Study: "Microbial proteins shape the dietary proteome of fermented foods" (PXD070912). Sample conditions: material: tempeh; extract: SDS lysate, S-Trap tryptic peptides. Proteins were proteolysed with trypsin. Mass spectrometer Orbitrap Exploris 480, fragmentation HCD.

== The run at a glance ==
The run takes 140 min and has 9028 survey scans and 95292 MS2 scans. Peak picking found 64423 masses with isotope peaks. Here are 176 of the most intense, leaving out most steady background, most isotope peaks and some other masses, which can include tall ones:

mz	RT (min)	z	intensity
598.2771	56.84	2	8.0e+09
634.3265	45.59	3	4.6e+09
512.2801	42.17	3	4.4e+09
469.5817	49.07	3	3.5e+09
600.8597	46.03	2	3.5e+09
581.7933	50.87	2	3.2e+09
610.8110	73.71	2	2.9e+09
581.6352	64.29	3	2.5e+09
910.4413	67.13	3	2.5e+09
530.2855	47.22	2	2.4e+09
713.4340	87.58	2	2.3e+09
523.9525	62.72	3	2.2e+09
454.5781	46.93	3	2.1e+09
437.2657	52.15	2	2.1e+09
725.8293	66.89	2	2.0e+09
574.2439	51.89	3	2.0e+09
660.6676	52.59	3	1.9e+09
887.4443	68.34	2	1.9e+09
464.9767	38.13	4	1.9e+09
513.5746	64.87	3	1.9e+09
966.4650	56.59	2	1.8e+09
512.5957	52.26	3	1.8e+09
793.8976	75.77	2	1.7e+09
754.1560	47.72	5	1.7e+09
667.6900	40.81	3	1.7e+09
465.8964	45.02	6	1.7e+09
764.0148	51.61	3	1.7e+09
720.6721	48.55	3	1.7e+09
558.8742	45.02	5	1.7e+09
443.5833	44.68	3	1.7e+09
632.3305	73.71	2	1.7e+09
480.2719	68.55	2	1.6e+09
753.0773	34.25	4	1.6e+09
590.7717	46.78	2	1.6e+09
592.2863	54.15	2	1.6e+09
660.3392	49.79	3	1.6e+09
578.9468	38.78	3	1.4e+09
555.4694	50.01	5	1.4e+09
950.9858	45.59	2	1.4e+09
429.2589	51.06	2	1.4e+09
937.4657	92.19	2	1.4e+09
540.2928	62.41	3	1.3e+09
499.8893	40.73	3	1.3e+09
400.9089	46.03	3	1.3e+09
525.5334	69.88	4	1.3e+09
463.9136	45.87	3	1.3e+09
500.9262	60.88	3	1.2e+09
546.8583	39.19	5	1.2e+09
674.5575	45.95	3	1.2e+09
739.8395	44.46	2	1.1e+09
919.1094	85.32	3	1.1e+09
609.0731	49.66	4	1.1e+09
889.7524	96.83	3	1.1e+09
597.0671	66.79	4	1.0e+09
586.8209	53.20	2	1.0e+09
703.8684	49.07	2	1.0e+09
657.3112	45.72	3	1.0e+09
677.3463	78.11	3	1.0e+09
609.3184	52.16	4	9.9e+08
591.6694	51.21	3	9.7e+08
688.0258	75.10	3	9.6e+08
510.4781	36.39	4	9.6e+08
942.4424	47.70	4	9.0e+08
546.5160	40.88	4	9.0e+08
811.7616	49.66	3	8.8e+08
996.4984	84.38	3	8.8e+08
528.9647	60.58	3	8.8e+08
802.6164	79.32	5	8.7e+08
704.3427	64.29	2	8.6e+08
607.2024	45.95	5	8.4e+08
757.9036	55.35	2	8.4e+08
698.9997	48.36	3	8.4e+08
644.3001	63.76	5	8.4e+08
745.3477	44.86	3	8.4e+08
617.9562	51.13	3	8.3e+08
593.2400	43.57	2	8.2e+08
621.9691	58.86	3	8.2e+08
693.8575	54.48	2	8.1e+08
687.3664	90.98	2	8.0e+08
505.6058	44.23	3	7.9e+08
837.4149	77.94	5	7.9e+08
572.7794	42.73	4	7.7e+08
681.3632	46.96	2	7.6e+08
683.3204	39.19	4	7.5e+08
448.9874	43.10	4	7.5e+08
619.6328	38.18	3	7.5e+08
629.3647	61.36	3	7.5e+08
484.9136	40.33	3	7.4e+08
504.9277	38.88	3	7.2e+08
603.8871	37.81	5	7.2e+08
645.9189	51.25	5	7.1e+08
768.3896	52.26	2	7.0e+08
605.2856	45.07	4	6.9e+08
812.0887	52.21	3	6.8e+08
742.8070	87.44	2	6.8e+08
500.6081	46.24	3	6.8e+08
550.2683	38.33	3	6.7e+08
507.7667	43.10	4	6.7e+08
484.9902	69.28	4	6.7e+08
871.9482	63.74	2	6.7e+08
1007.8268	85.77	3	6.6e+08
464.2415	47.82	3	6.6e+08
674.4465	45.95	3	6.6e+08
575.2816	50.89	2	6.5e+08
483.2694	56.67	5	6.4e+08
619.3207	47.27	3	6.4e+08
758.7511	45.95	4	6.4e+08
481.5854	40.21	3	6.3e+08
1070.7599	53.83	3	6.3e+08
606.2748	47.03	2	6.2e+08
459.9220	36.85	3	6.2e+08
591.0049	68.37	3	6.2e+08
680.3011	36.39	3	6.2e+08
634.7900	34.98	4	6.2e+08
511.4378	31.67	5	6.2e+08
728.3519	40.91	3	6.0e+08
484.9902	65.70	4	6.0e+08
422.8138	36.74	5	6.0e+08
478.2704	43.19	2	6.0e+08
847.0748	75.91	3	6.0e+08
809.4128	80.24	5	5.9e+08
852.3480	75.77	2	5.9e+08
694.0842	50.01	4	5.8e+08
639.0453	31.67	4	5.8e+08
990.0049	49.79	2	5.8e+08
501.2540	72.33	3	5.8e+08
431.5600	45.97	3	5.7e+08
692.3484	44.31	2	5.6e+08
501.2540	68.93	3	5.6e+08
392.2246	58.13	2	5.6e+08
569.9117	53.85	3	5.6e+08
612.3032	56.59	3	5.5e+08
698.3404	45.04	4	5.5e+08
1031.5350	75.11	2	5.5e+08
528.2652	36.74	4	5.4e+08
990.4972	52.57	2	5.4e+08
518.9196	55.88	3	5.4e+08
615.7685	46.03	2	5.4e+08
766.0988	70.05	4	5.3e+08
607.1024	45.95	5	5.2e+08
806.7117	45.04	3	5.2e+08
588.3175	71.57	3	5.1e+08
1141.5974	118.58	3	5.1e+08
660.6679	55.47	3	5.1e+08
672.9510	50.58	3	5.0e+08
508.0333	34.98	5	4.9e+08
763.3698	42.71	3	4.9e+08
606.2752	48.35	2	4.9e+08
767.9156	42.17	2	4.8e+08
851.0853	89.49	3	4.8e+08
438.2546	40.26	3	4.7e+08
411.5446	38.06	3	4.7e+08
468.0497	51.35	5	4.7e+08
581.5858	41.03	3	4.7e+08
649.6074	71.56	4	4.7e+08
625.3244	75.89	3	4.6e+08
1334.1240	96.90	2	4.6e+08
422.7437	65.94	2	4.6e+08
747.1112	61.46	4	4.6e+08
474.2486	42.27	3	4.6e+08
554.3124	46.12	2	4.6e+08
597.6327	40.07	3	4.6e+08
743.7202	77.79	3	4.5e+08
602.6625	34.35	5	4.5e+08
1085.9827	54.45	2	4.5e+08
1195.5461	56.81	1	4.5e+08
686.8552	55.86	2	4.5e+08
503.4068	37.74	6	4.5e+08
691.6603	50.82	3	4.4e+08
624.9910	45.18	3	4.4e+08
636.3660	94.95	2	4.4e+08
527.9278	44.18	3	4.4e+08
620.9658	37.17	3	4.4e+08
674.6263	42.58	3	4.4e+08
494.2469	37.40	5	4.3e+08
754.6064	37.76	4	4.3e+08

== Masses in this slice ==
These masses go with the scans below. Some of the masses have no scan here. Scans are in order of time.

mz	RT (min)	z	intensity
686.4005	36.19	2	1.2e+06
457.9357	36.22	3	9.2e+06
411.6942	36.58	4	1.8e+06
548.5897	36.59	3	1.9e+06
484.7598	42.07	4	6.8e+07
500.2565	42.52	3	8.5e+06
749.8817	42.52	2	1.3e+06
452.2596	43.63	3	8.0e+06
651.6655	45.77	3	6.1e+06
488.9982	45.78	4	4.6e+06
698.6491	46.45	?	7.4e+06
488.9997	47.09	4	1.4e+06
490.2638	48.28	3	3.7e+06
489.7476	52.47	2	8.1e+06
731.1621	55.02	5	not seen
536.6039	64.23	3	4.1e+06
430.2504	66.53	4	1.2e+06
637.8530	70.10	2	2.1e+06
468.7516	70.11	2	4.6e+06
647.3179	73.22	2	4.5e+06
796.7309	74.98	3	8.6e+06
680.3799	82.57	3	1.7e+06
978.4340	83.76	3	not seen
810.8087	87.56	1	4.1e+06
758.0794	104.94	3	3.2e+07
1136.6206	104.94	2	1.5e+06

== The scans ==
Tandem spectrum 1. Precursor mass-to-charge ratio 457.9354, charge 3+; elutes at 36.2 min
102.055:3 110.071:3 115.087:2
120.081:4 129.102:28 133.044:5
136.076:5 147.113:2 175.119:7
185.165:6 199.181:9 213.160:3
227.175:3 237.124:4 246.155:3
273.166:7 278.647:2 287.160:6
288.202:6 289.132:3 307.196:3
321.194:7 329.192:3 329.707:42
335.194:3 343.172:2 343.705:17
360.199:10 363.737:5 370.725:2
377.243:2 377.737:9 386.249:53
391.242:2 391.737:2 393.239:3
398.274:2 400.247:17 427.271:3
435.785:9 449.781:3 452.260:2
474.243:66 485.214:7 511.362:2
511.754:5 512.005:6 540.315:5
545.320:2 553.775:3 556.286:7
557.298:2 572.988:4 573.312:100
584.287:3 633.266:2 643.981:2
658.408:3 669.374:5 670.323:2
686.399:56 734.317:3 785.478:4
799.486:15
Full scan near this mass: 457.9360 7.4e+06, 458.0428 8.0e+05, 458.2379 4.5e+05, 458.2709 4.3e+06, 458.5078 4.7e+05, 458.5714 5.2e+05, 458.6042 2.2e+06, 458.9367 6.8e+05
First choice: C[Carbamidomethyl]KKGVLIVNNAR
Chance of being right: 98%
Explained peaks:
175.12	y1
246.16	y2
360.20	y3
289.13	b2
474.24	b4
573.31	b5
287.16	b5^2
686.40	b6
343.71	b6^2
799.49	b7
400.25	b7^2
449.78	b8^2
343.17	y3-NH3
556.29	b5-NH3
278.65	b5-NH3^2
669.37	b6-NH3
335.19	b6-NH3^2
391.24	b7-H2O^2
391.74	b7-NH3^2
133.04	a1
545.32	a5
658.41	a6
452.26	precursor-NH3^3
185.17	internal VL-CO
199.18	internal LI-CO
213.16	internal VL
227.18	internal LI
398.27	internal KGVL

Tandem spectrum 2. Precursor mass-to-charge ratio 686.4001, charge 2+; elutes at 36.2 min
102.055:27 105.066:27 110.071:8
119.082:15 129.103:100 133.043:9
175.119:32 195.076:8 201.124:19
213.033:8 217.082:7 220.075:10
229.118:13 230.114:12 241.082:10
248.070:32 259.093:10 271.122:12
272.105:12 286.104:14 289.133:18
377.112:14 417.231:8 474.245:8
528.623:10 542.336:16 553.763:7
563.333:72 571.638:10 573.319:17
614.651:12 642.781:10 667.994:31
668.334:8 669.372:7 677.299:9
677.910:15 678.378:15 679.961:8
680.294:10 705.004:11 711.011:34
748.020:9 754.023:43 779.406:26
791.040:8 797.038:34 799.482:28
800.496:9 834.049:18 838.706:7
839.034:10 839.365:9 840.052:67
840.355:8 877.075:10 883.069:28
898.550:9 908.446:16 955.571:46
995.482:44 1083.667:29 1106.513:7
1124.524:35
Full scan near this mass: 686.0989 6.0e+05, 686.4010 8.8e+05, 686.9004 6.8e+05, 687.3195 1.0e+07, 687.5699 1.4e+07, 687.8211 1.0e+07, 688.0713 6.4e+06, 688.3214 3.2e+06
Same neutral mass as scan 1, at another charge and at about the same time. Recurring here: that scan's b2, b4, b5, b7 and y1.
First choice: C[Carbamidomethyl]KKGVLIVNNAR
Chance of being right: 99%
Explained peaks:
175.12	y1
955.57	y9
1083.67	y10
542.34	y10^2
289.13	b2
417.23	b3
474.25	b4
573.32	b5
799.48	b7
898.55	b8
271.12	b2-H2O
272.11	b2-NH3
669.37	b6-NH3
133.04	a1

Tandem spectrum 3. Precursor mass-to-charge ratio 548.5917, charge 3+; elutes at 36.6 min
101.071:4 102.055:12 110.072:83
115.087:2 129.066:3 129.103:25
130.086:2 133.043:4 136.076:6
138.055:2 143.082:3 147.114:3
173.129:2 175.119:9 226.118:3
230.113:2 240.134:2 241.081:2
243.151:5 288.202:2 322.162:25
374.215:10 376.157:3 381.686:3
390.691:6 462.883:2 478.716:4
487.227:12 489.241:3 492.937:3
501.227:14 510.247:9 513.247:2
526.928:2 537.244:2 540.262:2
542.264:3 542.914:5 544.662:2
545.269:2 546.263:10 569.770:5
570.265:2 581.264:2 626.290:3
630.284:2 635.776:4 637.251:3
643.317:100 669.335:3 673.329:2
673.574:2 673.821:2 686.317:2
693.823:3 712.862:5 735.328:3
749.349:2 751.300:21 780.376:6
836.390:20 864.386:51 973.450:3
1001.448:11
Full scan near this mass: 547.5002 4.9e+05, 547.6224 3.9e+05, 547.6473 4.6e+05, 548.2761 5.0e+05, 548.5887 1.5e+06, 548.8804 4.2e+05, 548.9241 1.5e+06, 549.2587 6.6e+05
First choice: DRDSYNLHPGDAQR
Chance of being right: 99%
Explained peaks:
175.12	y1
374.22	y3
489.24	y4
546.26	y5
643.32	y6
322.16	y6^2
780.38	y7
390.69	y7^2
510.25	y13^3
751.30	b6
376.16	b6^2
864.39	b7
1001.45	b8
501.23	b8^2
635.78	b11^2
735.33	b13^2
626.29	y6-NH3
381.69	y7-H2O^2
836.39	a7
973.45	a8
542.91	precursor-NH3^3
101.07	imm(Q)
110.07	imm(H)
136.08	imm(Y)

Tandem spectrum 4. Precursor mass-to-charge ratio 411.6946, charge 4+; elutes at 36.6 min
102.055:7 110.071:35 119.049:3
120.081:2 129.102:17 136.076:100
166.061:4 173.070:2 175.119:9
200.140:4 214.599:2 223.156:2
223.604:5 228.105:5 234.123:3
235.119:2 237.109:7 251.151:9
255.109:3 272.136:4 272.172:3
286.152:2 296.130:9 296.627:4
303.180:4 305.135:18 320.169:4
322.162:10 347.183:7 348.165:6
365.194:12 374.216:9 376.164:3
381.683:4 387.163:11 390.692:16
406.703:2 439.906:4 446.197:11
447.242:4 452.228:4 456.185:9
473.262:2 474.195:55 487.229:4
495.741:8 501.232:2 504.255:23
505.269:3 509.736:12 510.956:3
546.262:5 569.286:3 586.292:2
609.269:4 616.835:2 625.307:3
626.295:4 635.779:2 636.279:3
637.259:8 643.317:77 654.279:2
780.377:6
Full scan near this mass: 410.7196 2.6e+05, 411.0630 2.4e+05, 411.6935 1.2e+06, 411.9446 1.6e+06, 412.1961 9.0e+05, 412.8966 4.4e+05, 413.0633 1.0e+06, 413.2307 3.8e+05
The same neutral mass as scan 3, in a different charge state and at about the same time. Recurring here: that scan's b11^2, y1, y3, y5, y6, y6^2, y7 and y7^2.
First choice: DRDSYNLHPGDAQR
Chance of being right: 99%
Explained peaks:
175.12	y1
303.18	y2
374.22	y3
546.26	y5
643.32	y6
322.16	y6^2
780.38	y7
390.69	y7^2
504.26	y9^2
272.14	b2
387.16	b3
474.20	b4
637.26	b5
635.78	b11^2
286.15	y2-NH3
625.31	y6-H2O
626.30	y6-NH3
381.68	y7-H2O^2
495.74	y9-NH3^2
255.11	b2-NH3
456.19	b4-H2O
446.20	a4
223.16	internal LH-CO
235.12	internal HP
251.15	internal LH
365.19	internal NLH
110.07	imm(H)
136.08	imm(Y)
636.28	b11^2 M+1

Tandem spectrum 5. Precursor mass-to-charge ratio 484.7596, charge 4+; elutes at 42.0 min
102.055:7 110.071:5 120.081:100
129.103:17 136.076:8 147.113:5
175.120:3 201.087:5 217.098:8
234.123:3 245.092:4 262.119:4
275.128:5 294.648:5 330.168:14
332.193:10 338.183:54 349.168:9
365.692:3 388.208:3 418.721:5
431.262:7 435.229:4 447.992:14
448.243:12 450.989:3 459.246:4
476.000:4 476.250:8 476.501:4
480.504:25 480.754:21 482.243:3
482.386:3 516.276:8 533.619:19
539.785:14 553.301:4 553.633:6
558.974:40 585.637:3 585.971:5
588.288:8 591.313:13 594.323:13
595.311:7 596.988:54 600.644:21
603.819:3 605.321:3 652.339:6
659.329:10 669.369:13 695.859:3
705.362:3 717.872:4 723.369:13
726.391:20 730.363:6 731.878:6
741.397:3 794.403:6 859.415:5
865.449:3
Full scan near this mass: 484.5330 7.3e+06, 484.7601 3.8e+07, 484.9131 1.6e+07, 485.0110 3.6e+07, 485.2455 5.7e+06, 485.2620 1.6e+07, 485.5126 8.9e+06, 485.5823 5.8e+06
First choice: FNKRSPQLENLRDYR
Chance of being right: 99%
Explained peaks:
175.12	y1
338.18	y2
418.72	y6^2
539.79	y8^2
603.82	y9^2
652.34	y10^2
435.23	y10^3
695.86	y11^2
516.28	y12^3
558.97	y13^3
596.99	y14^3
447.99	y14^4
262.12	b2
533.62	b13^3
705.36	y5-NH3
245.09	b2-NH3
234.12	a2
480.50	precursor-NH3^4
102.06	imm(E)
120.08	imm(F)
136.08	imm(Y)
448.24	y14^4 M+1
480.75	precursor-NH3^4 M+1
Further peaks fit a co-eluting peptide: HHLAEAAEYVGQK, 3+, precursor 484.91. Ions: y1 147.11, b2 275.13, y3 332.19, b3 388.21, y4 431.26, b4 459.25, b5 588.29, y5 594.32, b6 659.33, y6 723.37, b7 730.36, y7 794.40, y8 865.45

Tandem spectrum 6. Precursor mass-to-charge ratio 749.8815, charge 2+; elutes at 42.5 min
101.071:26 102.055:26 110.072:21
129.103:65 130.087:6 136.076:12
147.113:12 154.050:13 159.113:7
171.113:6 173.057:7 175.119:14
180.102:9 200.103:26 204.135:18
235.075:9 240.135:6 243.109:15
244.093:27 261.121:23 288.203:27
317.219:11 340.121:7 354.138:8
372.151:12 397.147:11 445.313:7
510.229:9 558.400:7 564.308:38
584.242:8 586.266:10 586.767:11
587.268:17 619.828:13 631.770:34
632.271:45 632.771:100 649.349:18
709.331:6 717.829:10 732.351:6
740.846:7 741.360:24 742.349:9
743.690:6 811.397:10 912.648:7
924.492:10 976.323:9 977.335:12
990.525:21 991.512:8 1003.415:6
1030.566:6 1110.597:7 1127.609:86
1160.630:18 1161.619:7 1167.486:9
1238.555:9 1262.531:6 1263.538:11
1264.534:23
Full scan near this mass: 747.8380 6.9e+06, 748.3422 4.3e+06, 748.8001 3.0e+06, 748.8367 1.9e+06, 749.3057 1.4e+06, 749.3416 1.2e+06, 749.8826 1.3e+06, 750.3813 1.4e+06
First choice: GDAQPNQDDLKIGK
Chance of being right: 99%
Explained peaks:
147.11	y1
204.14	y2
317.22	y3
445.31	y4
558.40	y5
1030.57	y9
1127.61	y10
564.31	y10^2
173.06	b2
244.09	b3
372.15	b4
129.10	y1-H2O
130.09	y1-NH3
619.83	y11-NH3^2
354.14	b4-H2O
741.36	precursor-NH3^2
101.07	imm(Q)

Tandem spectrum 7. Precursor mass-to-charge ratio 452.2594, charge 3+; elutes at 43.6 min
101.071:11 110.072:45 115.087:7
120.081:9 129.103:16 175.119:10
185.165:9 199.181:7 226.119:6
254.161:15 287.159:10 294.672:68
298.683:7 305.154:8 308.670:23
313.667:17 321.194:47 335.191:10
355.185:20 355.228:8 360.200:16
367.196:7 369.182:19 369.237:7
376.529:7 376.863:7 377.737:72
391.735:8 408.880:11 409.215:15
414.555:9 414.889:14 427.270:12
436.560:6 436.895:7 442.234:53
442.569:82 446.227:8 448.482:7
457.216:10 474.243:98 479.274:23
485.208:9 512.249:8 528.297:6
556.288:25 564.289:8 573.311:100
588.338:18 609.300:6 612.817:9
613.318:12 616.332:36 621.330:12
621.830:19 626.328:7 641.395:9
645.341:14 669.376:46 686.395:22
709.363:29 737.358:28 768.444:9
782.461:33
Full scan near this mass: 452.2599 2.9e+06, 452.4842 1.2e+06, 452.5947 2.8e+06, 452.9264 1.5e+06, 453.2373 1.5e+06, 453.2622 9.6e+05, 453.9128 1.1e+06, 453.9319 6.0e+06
Compared with scan 1, this peptide measures about 17.03 Da lighter. The peaks in common include scan 1's y1 and y3. Shifted by that mass, divided by the ion's charge: scan 1's b5 to 556.29, b6 to 669.38, b6^2 to 335.19, b7 to 782.46, b7^2 to 391.74.
First choice: C[Pyro-carbamidomethyl]KKGVLIVNNAR
Chance of being right: 60%
Explained peaks:
175.12	y1
360.20	y3
474.24	y4
573.31	y5
287.16	y5^2
686.40	y6
556.29	b5
669.38	b6
335.19	b6^2
782.46	b7
391.74	b7^2
528.30	a5

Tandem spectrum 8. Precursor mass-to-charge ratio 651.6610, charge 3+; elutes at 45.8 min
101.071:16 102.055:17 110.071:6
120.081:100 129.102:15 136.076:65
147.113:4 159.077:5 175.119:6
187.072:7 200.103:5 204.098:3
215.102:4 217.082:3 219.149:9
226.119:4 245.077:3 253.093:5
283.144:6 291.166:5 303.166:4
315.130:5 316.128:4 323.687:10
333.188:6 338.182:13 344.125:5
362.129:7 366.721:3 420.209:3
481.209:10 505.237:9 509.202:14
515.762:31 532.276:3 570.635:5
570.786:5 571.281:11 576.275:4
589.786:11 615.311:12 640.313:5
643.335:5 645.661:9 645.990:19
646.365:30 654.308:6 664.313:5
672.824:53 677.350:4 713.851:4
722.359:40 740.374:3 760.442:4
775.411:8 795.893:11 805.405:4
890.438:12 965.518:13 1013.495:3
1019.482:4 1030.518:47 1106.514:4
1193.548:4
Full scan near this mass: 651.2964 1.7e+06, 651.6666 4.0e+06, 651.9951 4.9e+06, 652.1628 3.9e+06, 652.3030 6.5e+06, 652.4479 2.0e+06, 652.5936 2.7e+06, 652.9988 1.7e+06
First choice: SSSRKTISSEDEPFNLR
Chance of being right: 90%
Explained peaks:
175.12	y1
646.37	y5
323.69	y5^2
775.41	y6
890.44	y7
1019.48	y8
1106.51	y9
1193.55	y10
532.28	b10^2
589.79	b11^2
654.31	b12^2
645.66	precursor-H2O^3
645.99	precursor-NH3^3
102.06	imm(E)
120.08	imm(F)

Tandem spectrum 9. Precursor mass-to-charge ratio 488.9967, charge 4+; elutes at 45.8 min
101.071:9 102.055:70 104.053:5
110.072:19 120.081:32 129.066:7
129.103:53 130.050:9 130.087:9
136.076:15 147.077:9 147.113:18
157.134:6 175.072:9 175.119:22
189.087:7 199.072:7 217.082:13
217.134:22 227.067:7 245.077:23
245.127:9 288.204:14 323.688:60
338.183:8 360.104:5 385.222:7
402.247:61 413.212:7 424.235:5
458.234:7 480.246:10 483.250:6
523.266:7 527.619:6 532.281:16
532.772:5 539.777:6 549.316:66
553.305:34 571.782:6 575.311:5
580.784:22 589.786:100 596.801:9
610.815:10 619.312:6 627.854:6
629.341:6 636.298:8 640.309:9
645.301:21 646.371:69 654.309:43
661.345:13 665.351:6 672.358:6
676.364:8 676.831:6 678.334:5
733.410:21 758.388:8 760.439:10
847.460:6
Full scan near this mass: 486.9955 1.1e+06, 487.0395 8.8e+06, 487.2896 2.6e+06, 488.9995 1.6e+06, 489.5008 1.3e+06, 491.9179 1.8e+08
The same neutral mass as scan 8, in a different charge state and at about the same time. The peaks in common include scan 8's b10^2, b11^2, b12^2, y1, y5 and y5^2.
First choice: SSSRKTISSEDEPFNLR
Chance of being right: 99%
Explained peaks:
175.12	y1
288.20	y2
402.25	y3
549.32	y4
646.37	y5
323.69	y5^2
175.07	b2
760.44	b7
847.46	b8
424.24	b8^2
532.28	b10^2
589.79	b11^2
654.31	b12^2
385.22	y3-NH3
758.39	y6-NH3
629.34	b6-H2O
523.27	b10-H2O^2
580.78	b11-H2O^2
645.30	b12-H2O^2
147.08	a2
189.09	internal SE-CO
199.07	internal SE-H2O
217.08	internal SE
217.13	internal PF-CO
227.07	internal ED-H2O
245.08	internal ED
245.13	internal PF
102.06	imm(E)
120.08	imm(F)

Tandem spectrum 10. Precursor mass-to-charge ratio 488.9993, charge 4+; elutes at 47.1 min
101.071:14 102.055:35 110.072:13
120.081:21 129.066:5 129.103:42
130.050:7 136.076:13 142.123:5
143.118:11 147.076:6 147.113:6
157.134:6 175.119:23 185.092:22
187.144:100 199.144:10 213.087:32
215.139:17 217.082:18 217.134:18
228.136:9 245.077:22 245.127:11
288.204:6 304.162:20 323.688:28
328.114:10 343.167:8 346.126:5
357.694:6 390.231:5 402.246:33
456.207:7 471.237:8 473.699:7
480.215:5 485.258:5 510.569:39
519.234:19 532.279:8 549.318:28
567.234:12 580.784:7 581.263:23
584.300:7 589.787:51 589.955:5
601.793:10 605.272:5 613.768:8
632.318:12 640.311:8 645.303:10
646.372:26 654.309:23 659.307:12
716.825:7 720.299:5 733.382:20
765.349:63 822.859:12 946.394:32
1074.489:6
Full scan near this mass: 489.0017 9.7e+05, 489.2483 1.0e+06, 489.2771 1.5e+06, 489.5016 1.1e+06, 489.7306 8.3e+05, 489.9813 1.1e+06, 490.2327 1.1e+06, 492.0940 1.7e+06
The same neutral mass as scan 8, in a different charge state. The peaks in common include scan 8's b10^2, b11^2, b12^2, y1, y5 and y5^2.
First choice: SSSRKTISSEDEPFNLR
Chance of being right: 90%
Explained peaks:
175.12	y1
288.20	y2
402.25	y3
549.32	y4
646.37	y5
323.69	y5^2
532.28	b10^2
589.79	b11^2
654.31	b12^2
580.78	b11-H2O^2
645.30	b12-H2O^2
147.08	a2
102.06	imm(E)
120.08	imm(F)
Further peaks fit a co-eluting peptide: TIPDPDDKKPEDWDER, 4+, precursor 489.73. Ions: b2 215.14, y2 304.16, y4 605.27, y5 720.30, y7 946.39, y8 1074.49

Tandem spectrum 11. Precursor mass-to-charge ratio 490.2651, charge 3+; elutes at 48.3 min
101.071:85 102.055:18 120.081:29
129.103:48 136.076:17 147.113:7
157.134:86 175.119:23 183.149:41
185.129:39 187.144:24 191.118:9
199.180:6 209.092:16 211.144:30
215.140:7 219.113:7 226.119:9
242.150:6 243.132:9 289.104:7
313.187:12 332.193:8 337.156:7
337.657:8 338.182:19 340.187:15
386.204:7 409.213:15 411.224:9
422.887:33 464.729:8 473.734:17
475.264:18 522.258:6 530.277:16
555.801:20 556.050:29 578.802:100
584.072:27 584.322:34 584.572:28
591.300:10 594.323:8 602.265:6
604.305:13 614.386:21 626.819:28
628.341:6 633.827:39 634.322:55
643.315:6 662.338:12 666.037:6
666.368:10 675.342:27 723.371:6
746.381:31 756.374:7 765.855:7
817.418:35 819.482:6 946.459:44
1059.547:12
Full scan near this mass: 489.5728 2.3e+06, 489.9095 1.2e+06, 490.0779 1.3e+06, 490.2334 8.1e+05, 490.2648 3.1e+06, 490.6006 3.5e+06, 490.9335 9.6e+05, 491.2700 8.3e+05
First choice: ALQPLEAAAEGKDR
Chance of being right: 99%
Explained peaks:
175.12	y1
475.26	y4
604.31	y5
675.34	y6
746.38	y7
817.42	y8
409.21	y8^2
946.46	y9
473.73	y9^2
1059.55	y10
530.28	y10^2
578.80	y11^2
386.20	y11^3
185.13	b2
313.19	b3
464.73	y9-H2O^2
633.83	y12-H2O^2
634.32	y12-NH3^2
157.13	a2
183.15	internal PL-CO
211.14	internal PL
215.14	internal LE-CO
226.12	internal QP
242.15	internal LQ
243.13	internal LE
340.19	internal PLE
411.22	internal PLEA
101.07	imm(Q)
102.06	imm(E)

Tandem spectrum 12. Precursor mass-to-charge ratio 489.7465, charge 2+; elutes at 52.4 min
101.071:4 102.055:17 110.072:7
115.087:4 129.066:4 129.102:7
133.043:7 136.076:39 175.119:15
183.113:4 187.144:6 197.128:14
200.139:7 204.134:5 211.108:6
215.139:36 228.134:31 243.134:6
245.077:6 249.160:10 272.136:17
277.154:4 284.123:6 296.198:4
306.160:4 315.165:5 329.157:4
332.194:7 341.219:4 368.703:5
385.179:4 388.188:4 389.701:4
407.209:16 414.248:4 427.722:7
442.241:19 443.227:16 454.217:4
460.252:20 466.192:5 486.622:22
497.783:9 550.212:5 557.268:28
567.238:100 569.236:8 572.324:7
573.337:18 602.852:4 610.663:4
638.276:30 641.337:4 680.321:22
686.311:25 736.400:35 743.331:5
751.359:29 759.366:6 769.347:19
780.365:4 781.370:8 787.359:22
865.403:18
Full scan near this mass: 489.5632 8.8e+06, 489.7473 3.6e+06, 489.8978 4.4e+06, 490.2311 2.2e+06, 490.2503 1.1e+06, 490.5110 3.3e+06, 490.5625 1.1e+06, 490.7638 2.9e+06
First choice: INLATMC[Carbamidomethyl]R
Chance of being right: 98%
Explained peaks:
175.12	y1
466.19	y3
567.24	y4
284.12	y4^2
638.28	y5
751.36	y6
865.40	y7
228.13	b2
341.22	b3
550.21	y4-NH3
211.11	b2-NH3
200.14	a2
133.04	imm(C(cam))

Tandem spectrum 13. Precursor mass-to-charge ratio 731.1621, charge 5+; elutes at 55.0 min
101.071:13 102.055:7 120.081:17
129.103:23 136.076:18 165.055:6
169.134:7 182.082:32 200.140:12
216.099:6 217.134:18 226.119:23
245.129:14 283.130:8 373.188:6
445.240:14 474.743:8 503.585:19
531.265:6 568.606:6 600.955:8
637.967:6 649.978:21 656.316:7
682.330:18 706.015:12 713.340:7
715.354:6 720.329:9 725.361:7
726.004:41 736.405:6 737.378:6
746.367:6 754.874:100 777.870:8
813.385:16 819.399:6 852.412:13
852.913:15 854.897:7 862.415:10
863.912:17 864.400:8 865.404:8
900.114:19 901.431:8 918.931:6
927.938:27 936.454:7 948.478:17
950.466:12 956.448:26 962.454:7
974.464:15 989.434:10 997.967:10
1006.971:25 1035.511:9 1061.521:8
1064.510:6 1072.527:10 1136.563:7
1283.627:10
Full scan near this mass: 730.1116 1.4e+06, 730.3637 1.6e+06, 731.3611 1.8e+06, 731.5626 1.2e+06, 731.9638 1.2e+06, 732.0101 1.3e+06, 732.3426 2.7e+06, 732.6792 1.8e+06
First choice: FPPQQQQTQPGKEHAMNPVPQFTSPDYKPSNK
Chance of being right: 90%
Explained peaks:
445.24	y4
736.41	y6
948.48	y8
474.74	y8^2
1035.51	y9
1136.56	y10
1283.63	y11
754.87	y13^2
503.59	y13^3
1061.52	y28^3
245.13	b2
974.46	b17^2
649.98	b17^3
682.33	b18^3
1072.53	b19^2
715.35	b19^3
129.10	y1-H2O
746.37	y13-NH3^2
901.43	y16-NH3^2
217.13	a2
226.12	internal PQ
373.19	internal PQF
101.07	imm(Q)
102.06	imm(E)
120.08	imm(F)
136.08	imm(Y)

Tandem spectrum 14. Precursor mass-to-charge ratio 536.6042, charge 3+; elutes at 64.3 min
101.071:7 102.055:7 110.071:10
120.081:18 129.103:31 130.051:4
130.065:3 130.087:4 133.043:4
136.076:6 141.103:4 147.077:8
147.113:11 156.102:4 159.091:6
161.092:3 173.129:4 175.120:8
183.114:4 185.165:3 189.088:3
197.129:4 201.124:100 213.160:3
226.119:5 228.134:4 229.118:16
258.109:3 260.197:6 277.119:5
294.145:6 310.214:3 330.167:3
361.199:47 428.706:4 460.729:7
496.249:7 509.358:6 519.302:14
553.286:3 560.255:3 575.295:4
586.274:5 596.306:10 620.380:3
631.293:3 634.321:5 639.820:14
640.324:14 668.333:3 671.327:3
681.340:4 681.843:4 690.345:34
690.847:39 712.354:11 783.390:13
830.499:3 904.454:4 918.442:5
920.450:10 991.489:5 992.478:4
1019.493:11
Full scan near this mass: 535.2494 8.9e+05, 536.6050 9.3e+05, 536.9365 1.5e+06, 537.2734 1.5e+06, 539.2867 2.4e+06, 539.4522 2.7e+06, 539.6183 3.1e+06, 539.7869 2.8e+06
First choice: DITSSLAHAHVDWR
Chance of being right: 99%
Explained peaks:
175.12	y1
361.20	y2
575.30	y4
712.35	y5
783.39	y6
920.45	y7
460.73	y7^2
991.49	y8
496.25	y8^2
596.31	y10^2
639.82	y11^2
690.35	y12^2
229.12	b2
330.17	b3
681.34	y12-H2O^2
201.12	a2
161.09	internal TS-CO
189.09	internal TS
110.07	imm(H)
159.09	imm(W)
640.32	y11^2 M+1
681.84	y12-H2O^2 M+1
690.85	y12^2 M+1

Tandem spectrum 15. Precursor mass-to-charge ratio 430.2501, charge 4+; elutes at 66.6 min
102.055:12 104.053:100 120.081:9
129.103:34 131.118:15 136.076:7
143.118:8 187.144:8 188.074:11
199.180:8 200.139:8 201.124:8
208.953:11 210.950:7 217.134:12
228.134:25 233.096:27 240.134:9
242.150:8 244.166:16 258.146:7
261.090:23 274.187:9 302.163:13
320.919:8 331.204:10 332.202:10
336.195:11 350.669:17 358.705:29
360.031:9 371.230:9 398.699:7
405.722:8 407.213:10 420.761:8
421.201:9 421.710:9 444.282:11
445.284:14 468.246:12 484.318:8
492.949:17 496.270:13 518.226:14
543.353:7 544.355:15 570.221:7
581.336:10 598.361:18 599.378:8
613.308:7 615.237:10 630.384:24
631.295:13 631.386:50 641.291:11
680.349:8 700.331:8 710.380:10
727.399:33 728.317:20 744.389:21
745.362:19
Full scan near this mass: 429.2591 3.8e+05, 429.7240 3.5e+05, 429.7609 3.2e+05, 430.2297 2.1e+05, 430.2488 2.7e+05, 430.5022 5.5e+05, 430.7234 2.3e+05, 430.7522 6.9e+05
First choice: IQPFKLPTLGPHDVR
Chance of being right: 90%
Explained peaks:
274.19	y2
680.35	y6
496.27	y9^2
492.95	y13^3
242.15	b2
120.08	imm(F)

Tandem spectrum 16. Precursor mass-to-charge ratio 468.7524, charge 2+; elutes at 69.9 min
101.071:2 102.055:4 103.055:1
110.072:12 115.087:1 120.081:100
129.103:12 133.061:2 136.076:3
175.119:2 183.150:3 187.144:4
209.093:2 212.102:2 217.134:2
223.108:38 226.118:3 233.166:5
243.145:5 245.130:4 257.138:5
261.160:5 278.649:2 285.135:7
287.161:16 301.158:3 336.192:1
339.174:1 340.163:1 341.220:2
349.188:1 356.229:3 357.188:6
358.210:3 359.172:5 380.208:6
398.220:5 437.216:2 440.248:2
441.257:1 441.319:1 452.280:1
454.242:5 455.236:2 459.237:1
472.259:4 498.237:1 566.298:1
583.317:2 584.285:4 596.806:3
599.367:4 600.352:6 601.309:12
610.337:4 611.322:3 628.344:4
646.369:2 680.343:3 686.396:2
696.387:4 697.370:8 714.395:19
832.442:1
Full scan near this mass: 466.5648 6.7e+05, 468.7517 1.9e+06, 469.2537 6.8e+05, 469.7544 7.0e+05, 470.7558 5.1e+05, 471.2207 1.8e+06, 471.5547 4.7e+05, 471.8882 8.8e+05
First choice: NKNPFLFG
Chance of being right: 98%
Explained peaks:
223.11	y2
336.19	y3
243.15	b2
357.19	b3
454.24	b4
601.31	b5
301.16	b5^2
714.40	b6
226.12	b2-NH3
339.17	b3-H2O
340.16	b3-NH3
437.22	b4-NH3
584.29	b5-NH3
696.39	b6-H2O
697.37	b6-NH3
349.19	b6-NH3^2
686.40	a6
212.10	internal NP
217.13	internal PF-CO
233.17	internal FL-CO
245.13	internal PF
261.16	internal FL
358.21	internal PFL
359.17	internal NPF
472.26	internal NPFL
120.08	imm(F)

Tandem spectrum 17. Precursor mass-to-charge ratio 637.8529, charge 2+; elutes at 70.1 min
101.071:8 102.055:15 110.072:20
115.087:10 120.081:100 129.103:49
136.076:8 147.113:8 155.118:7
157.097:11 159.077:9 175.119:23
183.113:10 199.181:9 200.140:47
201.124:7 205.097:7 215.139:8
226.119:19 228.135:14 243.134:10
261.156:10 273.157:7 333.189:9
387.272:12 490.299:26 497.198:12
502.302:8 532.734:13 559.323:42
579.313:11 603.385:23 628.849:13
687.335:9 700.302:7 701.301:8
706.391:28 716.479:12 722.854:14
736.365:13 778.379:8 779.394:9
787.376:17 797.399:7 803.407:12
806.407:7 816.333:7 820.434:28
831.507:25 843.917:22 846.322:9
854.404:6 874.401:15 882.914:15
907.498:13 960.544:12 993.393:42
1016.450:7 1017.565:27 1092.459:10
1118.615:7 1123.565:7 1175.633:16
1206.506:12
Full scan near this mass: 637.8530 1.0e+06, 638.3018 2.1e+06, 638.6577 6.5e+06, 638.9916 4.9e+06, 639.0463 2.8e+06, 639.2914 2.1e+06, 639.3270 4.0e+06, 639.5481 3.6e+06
First choice: no peptide assigned

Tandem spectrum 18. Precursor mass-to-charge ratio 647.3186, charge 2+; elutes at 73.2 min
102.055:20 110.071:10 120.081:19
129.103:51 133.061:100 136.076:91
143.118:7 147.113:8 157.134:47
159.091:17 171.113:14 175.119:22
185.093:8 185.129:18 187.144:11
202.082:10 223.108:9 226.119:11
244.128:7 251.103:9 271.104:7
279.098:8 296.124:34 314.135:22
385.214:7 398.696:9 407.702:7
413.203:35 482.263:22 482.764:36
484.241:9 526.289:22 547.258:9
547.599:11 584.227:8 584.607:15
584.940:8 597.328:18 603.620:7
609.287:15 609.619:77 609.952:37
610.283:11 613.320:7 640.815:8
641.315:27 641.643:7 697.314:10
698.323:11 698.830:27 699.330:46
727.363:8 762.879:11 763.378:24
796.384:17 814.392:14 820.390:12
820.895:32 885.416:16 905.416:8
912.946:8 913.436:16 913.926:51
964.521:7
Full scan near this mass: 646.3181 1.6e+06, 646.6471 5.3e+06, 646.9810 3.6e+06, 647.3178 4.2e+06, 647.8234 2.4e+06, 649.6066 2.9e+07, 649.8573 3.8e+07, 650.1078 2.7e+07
First choice: AIPSEVLSNSYN
Chance of being right: 99%
Explained peaks:
133.06	y1
296.12	y2
584.23	y5
697.31	y6
796.38	y7
185.13	b2
597.33	b6
279.10	y2-NH3
157.13	a2
314.14	internal PSE
413.20	internal PSEV
526.29	internal PSEVL
613.32	internal PSEVLS
102.06	imm(E)
136.08	imm(Y)

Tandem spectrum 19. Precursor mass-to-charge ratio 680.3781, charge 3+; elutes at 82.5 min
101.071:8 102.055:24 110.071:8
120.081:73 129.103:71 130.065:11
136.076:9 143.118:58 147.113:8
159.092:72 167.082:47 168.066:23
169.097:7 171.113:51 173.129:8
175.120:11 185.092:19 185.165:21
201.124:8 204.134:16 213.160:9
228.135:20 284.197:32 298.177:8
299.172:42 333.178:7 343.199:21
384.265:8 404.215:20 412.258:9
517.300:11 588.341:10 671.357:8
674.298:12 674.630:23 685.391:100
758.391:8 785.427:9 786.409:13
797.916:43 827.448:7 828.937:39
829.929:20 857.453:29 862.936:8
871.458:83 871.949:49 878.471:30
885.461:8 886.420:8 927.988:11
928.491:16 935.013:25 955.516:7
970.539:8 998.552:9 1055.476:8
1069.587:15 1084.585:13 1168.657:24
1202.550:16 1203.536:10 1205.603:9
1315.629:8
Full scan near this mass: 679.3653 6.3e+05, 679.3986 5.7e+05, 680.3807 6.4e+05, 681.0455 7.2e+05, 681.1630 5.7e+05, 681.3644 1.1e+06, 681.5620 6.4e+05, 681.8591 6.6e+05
First choice: AVIVSEVEKNVWPAIAEGK
Chance of being right: 99%
Explained peaks:
147.11	y1
204.13	y2
333.18	y3
404.22	y4
517.30	y5
588.34	y6
685.39	y7
343.20	y7^2
970.54	y9
1084.59	y10
671.36	y12^2
785.43	y14^2
828.94	y15^2
878.47	y16^2
935.01	y17^2
171.11	b2
284.20	b3
827.45	b8
1069.59	b10
1168.66	b11
129.10	y1-H2O
143.12	a2
169.10	internal PA
185.17	internal VI-CO
213.16	internal VI
102.06	imm(E)
159.09	imm(W)

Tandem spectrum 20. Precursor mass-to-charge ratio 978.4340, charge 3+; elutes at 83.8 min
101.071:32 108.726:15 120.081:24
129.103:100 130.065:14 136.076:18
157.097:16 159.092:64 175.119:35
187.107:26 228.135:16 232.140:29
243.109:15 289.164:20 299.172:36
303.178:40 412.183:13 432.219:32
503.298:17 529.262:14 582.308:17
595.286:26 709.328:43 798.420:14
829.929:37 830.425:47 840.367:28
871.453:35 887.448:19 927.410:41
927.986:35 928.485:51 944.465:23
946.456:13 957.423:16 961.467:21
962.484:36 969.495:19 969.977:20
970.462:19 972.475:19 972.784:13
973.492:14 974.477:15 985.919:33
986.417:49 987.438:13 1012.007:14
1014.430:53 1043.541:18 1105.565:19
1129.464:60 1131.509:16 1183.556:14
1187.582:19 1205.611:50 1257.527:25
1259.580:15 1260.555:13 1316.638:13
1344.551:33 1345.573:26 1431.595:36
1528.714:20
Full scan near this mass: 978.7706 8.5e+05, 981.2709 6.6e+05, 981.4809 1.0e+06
First choice: GVVGTWFTNPAENQSSQDSSMNYEAGR via the M+1 peak
Chance of being right: 90%
Explained peaks:
175.12	y1
232.14	y2
303.18	y3
432.22	y4
595.29	y5
709.33	y6
840.37	y7
927.41	y8
1014.43	y9
1129.46	y10
1257.53	y11
1344.55	y12
1431.60	y13
985.92	y18^2
157.10	b2
962.48	b9
582.31	b6-H2O
830.43	b8-H2O
944.47	b9-H2O
129.10	a2
243.11	internal NQ
412.18	internal NPAE
101.07	imm(Q)
120.08	imm(F)
136.08	imm(Y)
159.09	imm(W)
986.42	y18^2 M+1

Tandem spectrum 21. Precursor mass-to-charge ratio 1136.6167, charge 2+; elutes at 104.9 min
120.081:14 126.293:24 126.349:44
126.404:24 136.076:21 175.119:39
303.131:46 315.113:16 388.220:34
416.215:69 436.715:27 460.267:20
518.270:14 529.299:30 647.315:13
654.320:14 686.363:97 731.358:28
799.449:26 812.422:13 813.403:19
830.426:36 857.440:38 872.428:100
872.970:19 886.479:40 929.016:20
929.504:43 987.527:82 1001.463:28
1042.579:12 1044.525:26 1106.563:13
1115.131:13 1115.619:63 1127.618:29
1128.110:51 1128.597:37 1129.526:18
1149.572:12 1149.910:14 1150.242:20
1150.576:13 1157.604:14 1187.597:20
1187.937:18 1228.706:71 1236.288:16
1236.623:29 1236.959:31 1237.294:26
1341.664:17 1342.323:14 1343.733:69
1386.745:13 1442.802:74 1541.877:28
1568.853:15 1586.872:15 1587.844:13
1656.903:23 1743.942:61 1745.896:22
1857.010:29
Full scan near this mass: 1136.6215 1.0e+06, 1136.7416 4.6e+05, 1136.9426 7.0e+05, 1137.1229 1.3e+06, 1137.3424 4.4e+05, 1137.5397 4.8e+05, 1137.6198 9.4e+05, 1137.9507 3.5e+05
First choice: TSNILSDVVDLKTSLPEWVR
Chance of being right: 99%
Explained peaks:
175.12	y1
460.27	y3
686.36	y5
799.45	y6
886.48	y7
987.53	y8
1115.62	y9
1228.71	y10
1343.73	y11
1442.80	y12
1541.88	y13
1656.90	y14
1743.94	y15
1857.01	y16
929.02	y16^2
1042.58	y18^2
303.13	b3
416.22	b4
529.30	b5
731.36	b7
830.43	b8
929.50	b9
1044.53	b10
1157.60	b11
1386.75	b13
1586.87	b15
812.42	b8-H2O
813.40	b8-NH3
1568.85	b15-H2O
388.22	a4
1127.62	precursor-H2O^2
1128.11	precursor-NH3^2

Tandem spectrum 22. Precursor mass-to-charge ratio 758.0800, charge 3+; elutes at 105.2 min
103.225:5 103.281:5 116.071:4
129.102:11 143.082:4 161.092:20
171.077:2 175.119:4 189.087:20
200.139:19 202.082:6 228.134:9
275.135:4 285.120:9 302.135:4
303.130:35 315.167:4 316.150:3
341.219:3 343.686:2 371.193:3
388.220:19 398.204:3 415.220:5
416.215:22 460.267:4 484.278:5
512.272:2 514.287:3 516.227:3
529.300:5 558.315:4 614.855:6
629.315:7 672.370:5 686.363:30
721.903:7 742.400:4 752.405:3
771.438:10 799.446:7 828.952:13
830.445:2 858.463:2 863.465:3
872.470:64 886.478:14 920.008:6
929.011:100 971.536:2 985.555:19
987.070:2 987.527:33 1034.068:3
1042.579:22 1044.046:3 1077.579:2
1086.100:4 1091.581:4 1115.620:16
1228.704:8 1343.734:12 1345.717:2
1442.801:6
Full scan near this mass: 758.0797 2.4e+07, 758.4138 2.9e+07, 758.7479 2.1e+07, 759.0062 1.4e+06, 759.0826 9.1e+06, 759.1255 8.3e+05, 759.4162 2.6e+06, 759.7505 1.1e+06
Same neutral mass as scan 21, at another charge and at about the same time. The peaks in common include that scan's y7, y8, y9, y10, y11, y12, y16^2 and y18^2.
First choice: TSNILSDVVDLKTSLPEWVR
Chance of being right: 99%
Explained peaks:
175.12	y1
460.27	y3
686.36	y5
343.69	y5^2
799.45	y6
886.48	y7
987.53	y8
1115.62	y9
558.32	y9^2
1228.70	y10
614.86	y10^2
1343.73	y11
672.37	y11^2
1442.80	y12
721.90	y12^2
771.44	y13^2
828.95	y14^2
872.47	y15^2
929.01	y16^2
985.56	y17^2
1042.58	y18^2
1086.10	y19^2
189.09	b2
303.13	b3
416.22	b4
529.30	b5
863.47	y15-H2O^2
920.01	y16-H2O^2
1034.07	y18-NH3^2
1077.58	y19-NH3^2
171.08	b2-H2O
285.12	b3-H2O
398.20	b4-H2O
512.27	b5-NH3
161.09	a2
275.14	a3
388.22	a4
752.41	precursor-NH3^3
200.14	internal NI-CO
202.08	internal SN
228.13	internal NI
302.14	internal SDV
315.17	internal SNI
316.15	internal LSD
341.22	internal NIL
415.22	internal LSDV

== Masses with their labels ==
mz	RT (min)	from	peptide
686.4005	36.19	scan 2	C[Carbamidomethyl]KKGVLIVNNAR
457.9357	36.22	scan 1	C[Carbamidomethyl]KKGVLIVNNAR
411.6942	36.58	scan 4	DRDSYNLHPGDAQR
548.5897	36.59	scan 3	DRDSYNLHPGDAQR
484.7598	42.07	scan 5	FNKRSPQLENLRDYR
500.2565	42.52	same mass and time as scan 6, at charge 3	GDAQPNQDDLKIGK
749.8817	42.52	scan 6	GDAQPNQDDLKIGK
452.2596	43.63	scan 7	C[Pyro-carbamidomethyl]KKGVLIVNNAR (uncertain)
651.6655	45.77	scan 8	SSSRKTISSEDEPFNLR
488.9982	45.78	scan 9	SSSRKTISSEDEPFNLR
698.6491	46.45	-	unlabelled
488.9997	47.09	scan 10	SSSRKTISSEDEPFNLR
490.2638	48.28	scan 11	ALQPLEAAAEGKDR
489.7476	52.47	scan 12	INLATMC[Carbamidomethyl]R
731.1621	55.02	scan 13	FPPQQQQTQPGKEHAMNPVPQFTSPDYKPSNK
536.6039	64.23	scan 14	DITSSLAHAHVDWR
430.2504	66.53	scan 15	IQPFKLPTLGPHDVR
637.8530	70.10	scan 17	unlabelled
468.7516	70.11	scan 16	NKNPFLFG
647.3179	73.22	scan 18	AIPSEVLSNSYN
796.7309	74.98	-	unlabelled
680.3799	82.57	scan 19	AVIVSEVEKNVWPAIAEGK
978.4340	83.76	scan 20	GVVGTWFTNPAENQSSQDSSMNYEAGR via the M+1 peak
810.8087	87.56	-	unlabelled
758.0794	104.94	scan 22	TSNILSDVVDLKTSLPEWVR
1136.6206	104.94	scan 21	TSNILSDVVDLKTSLPEWVR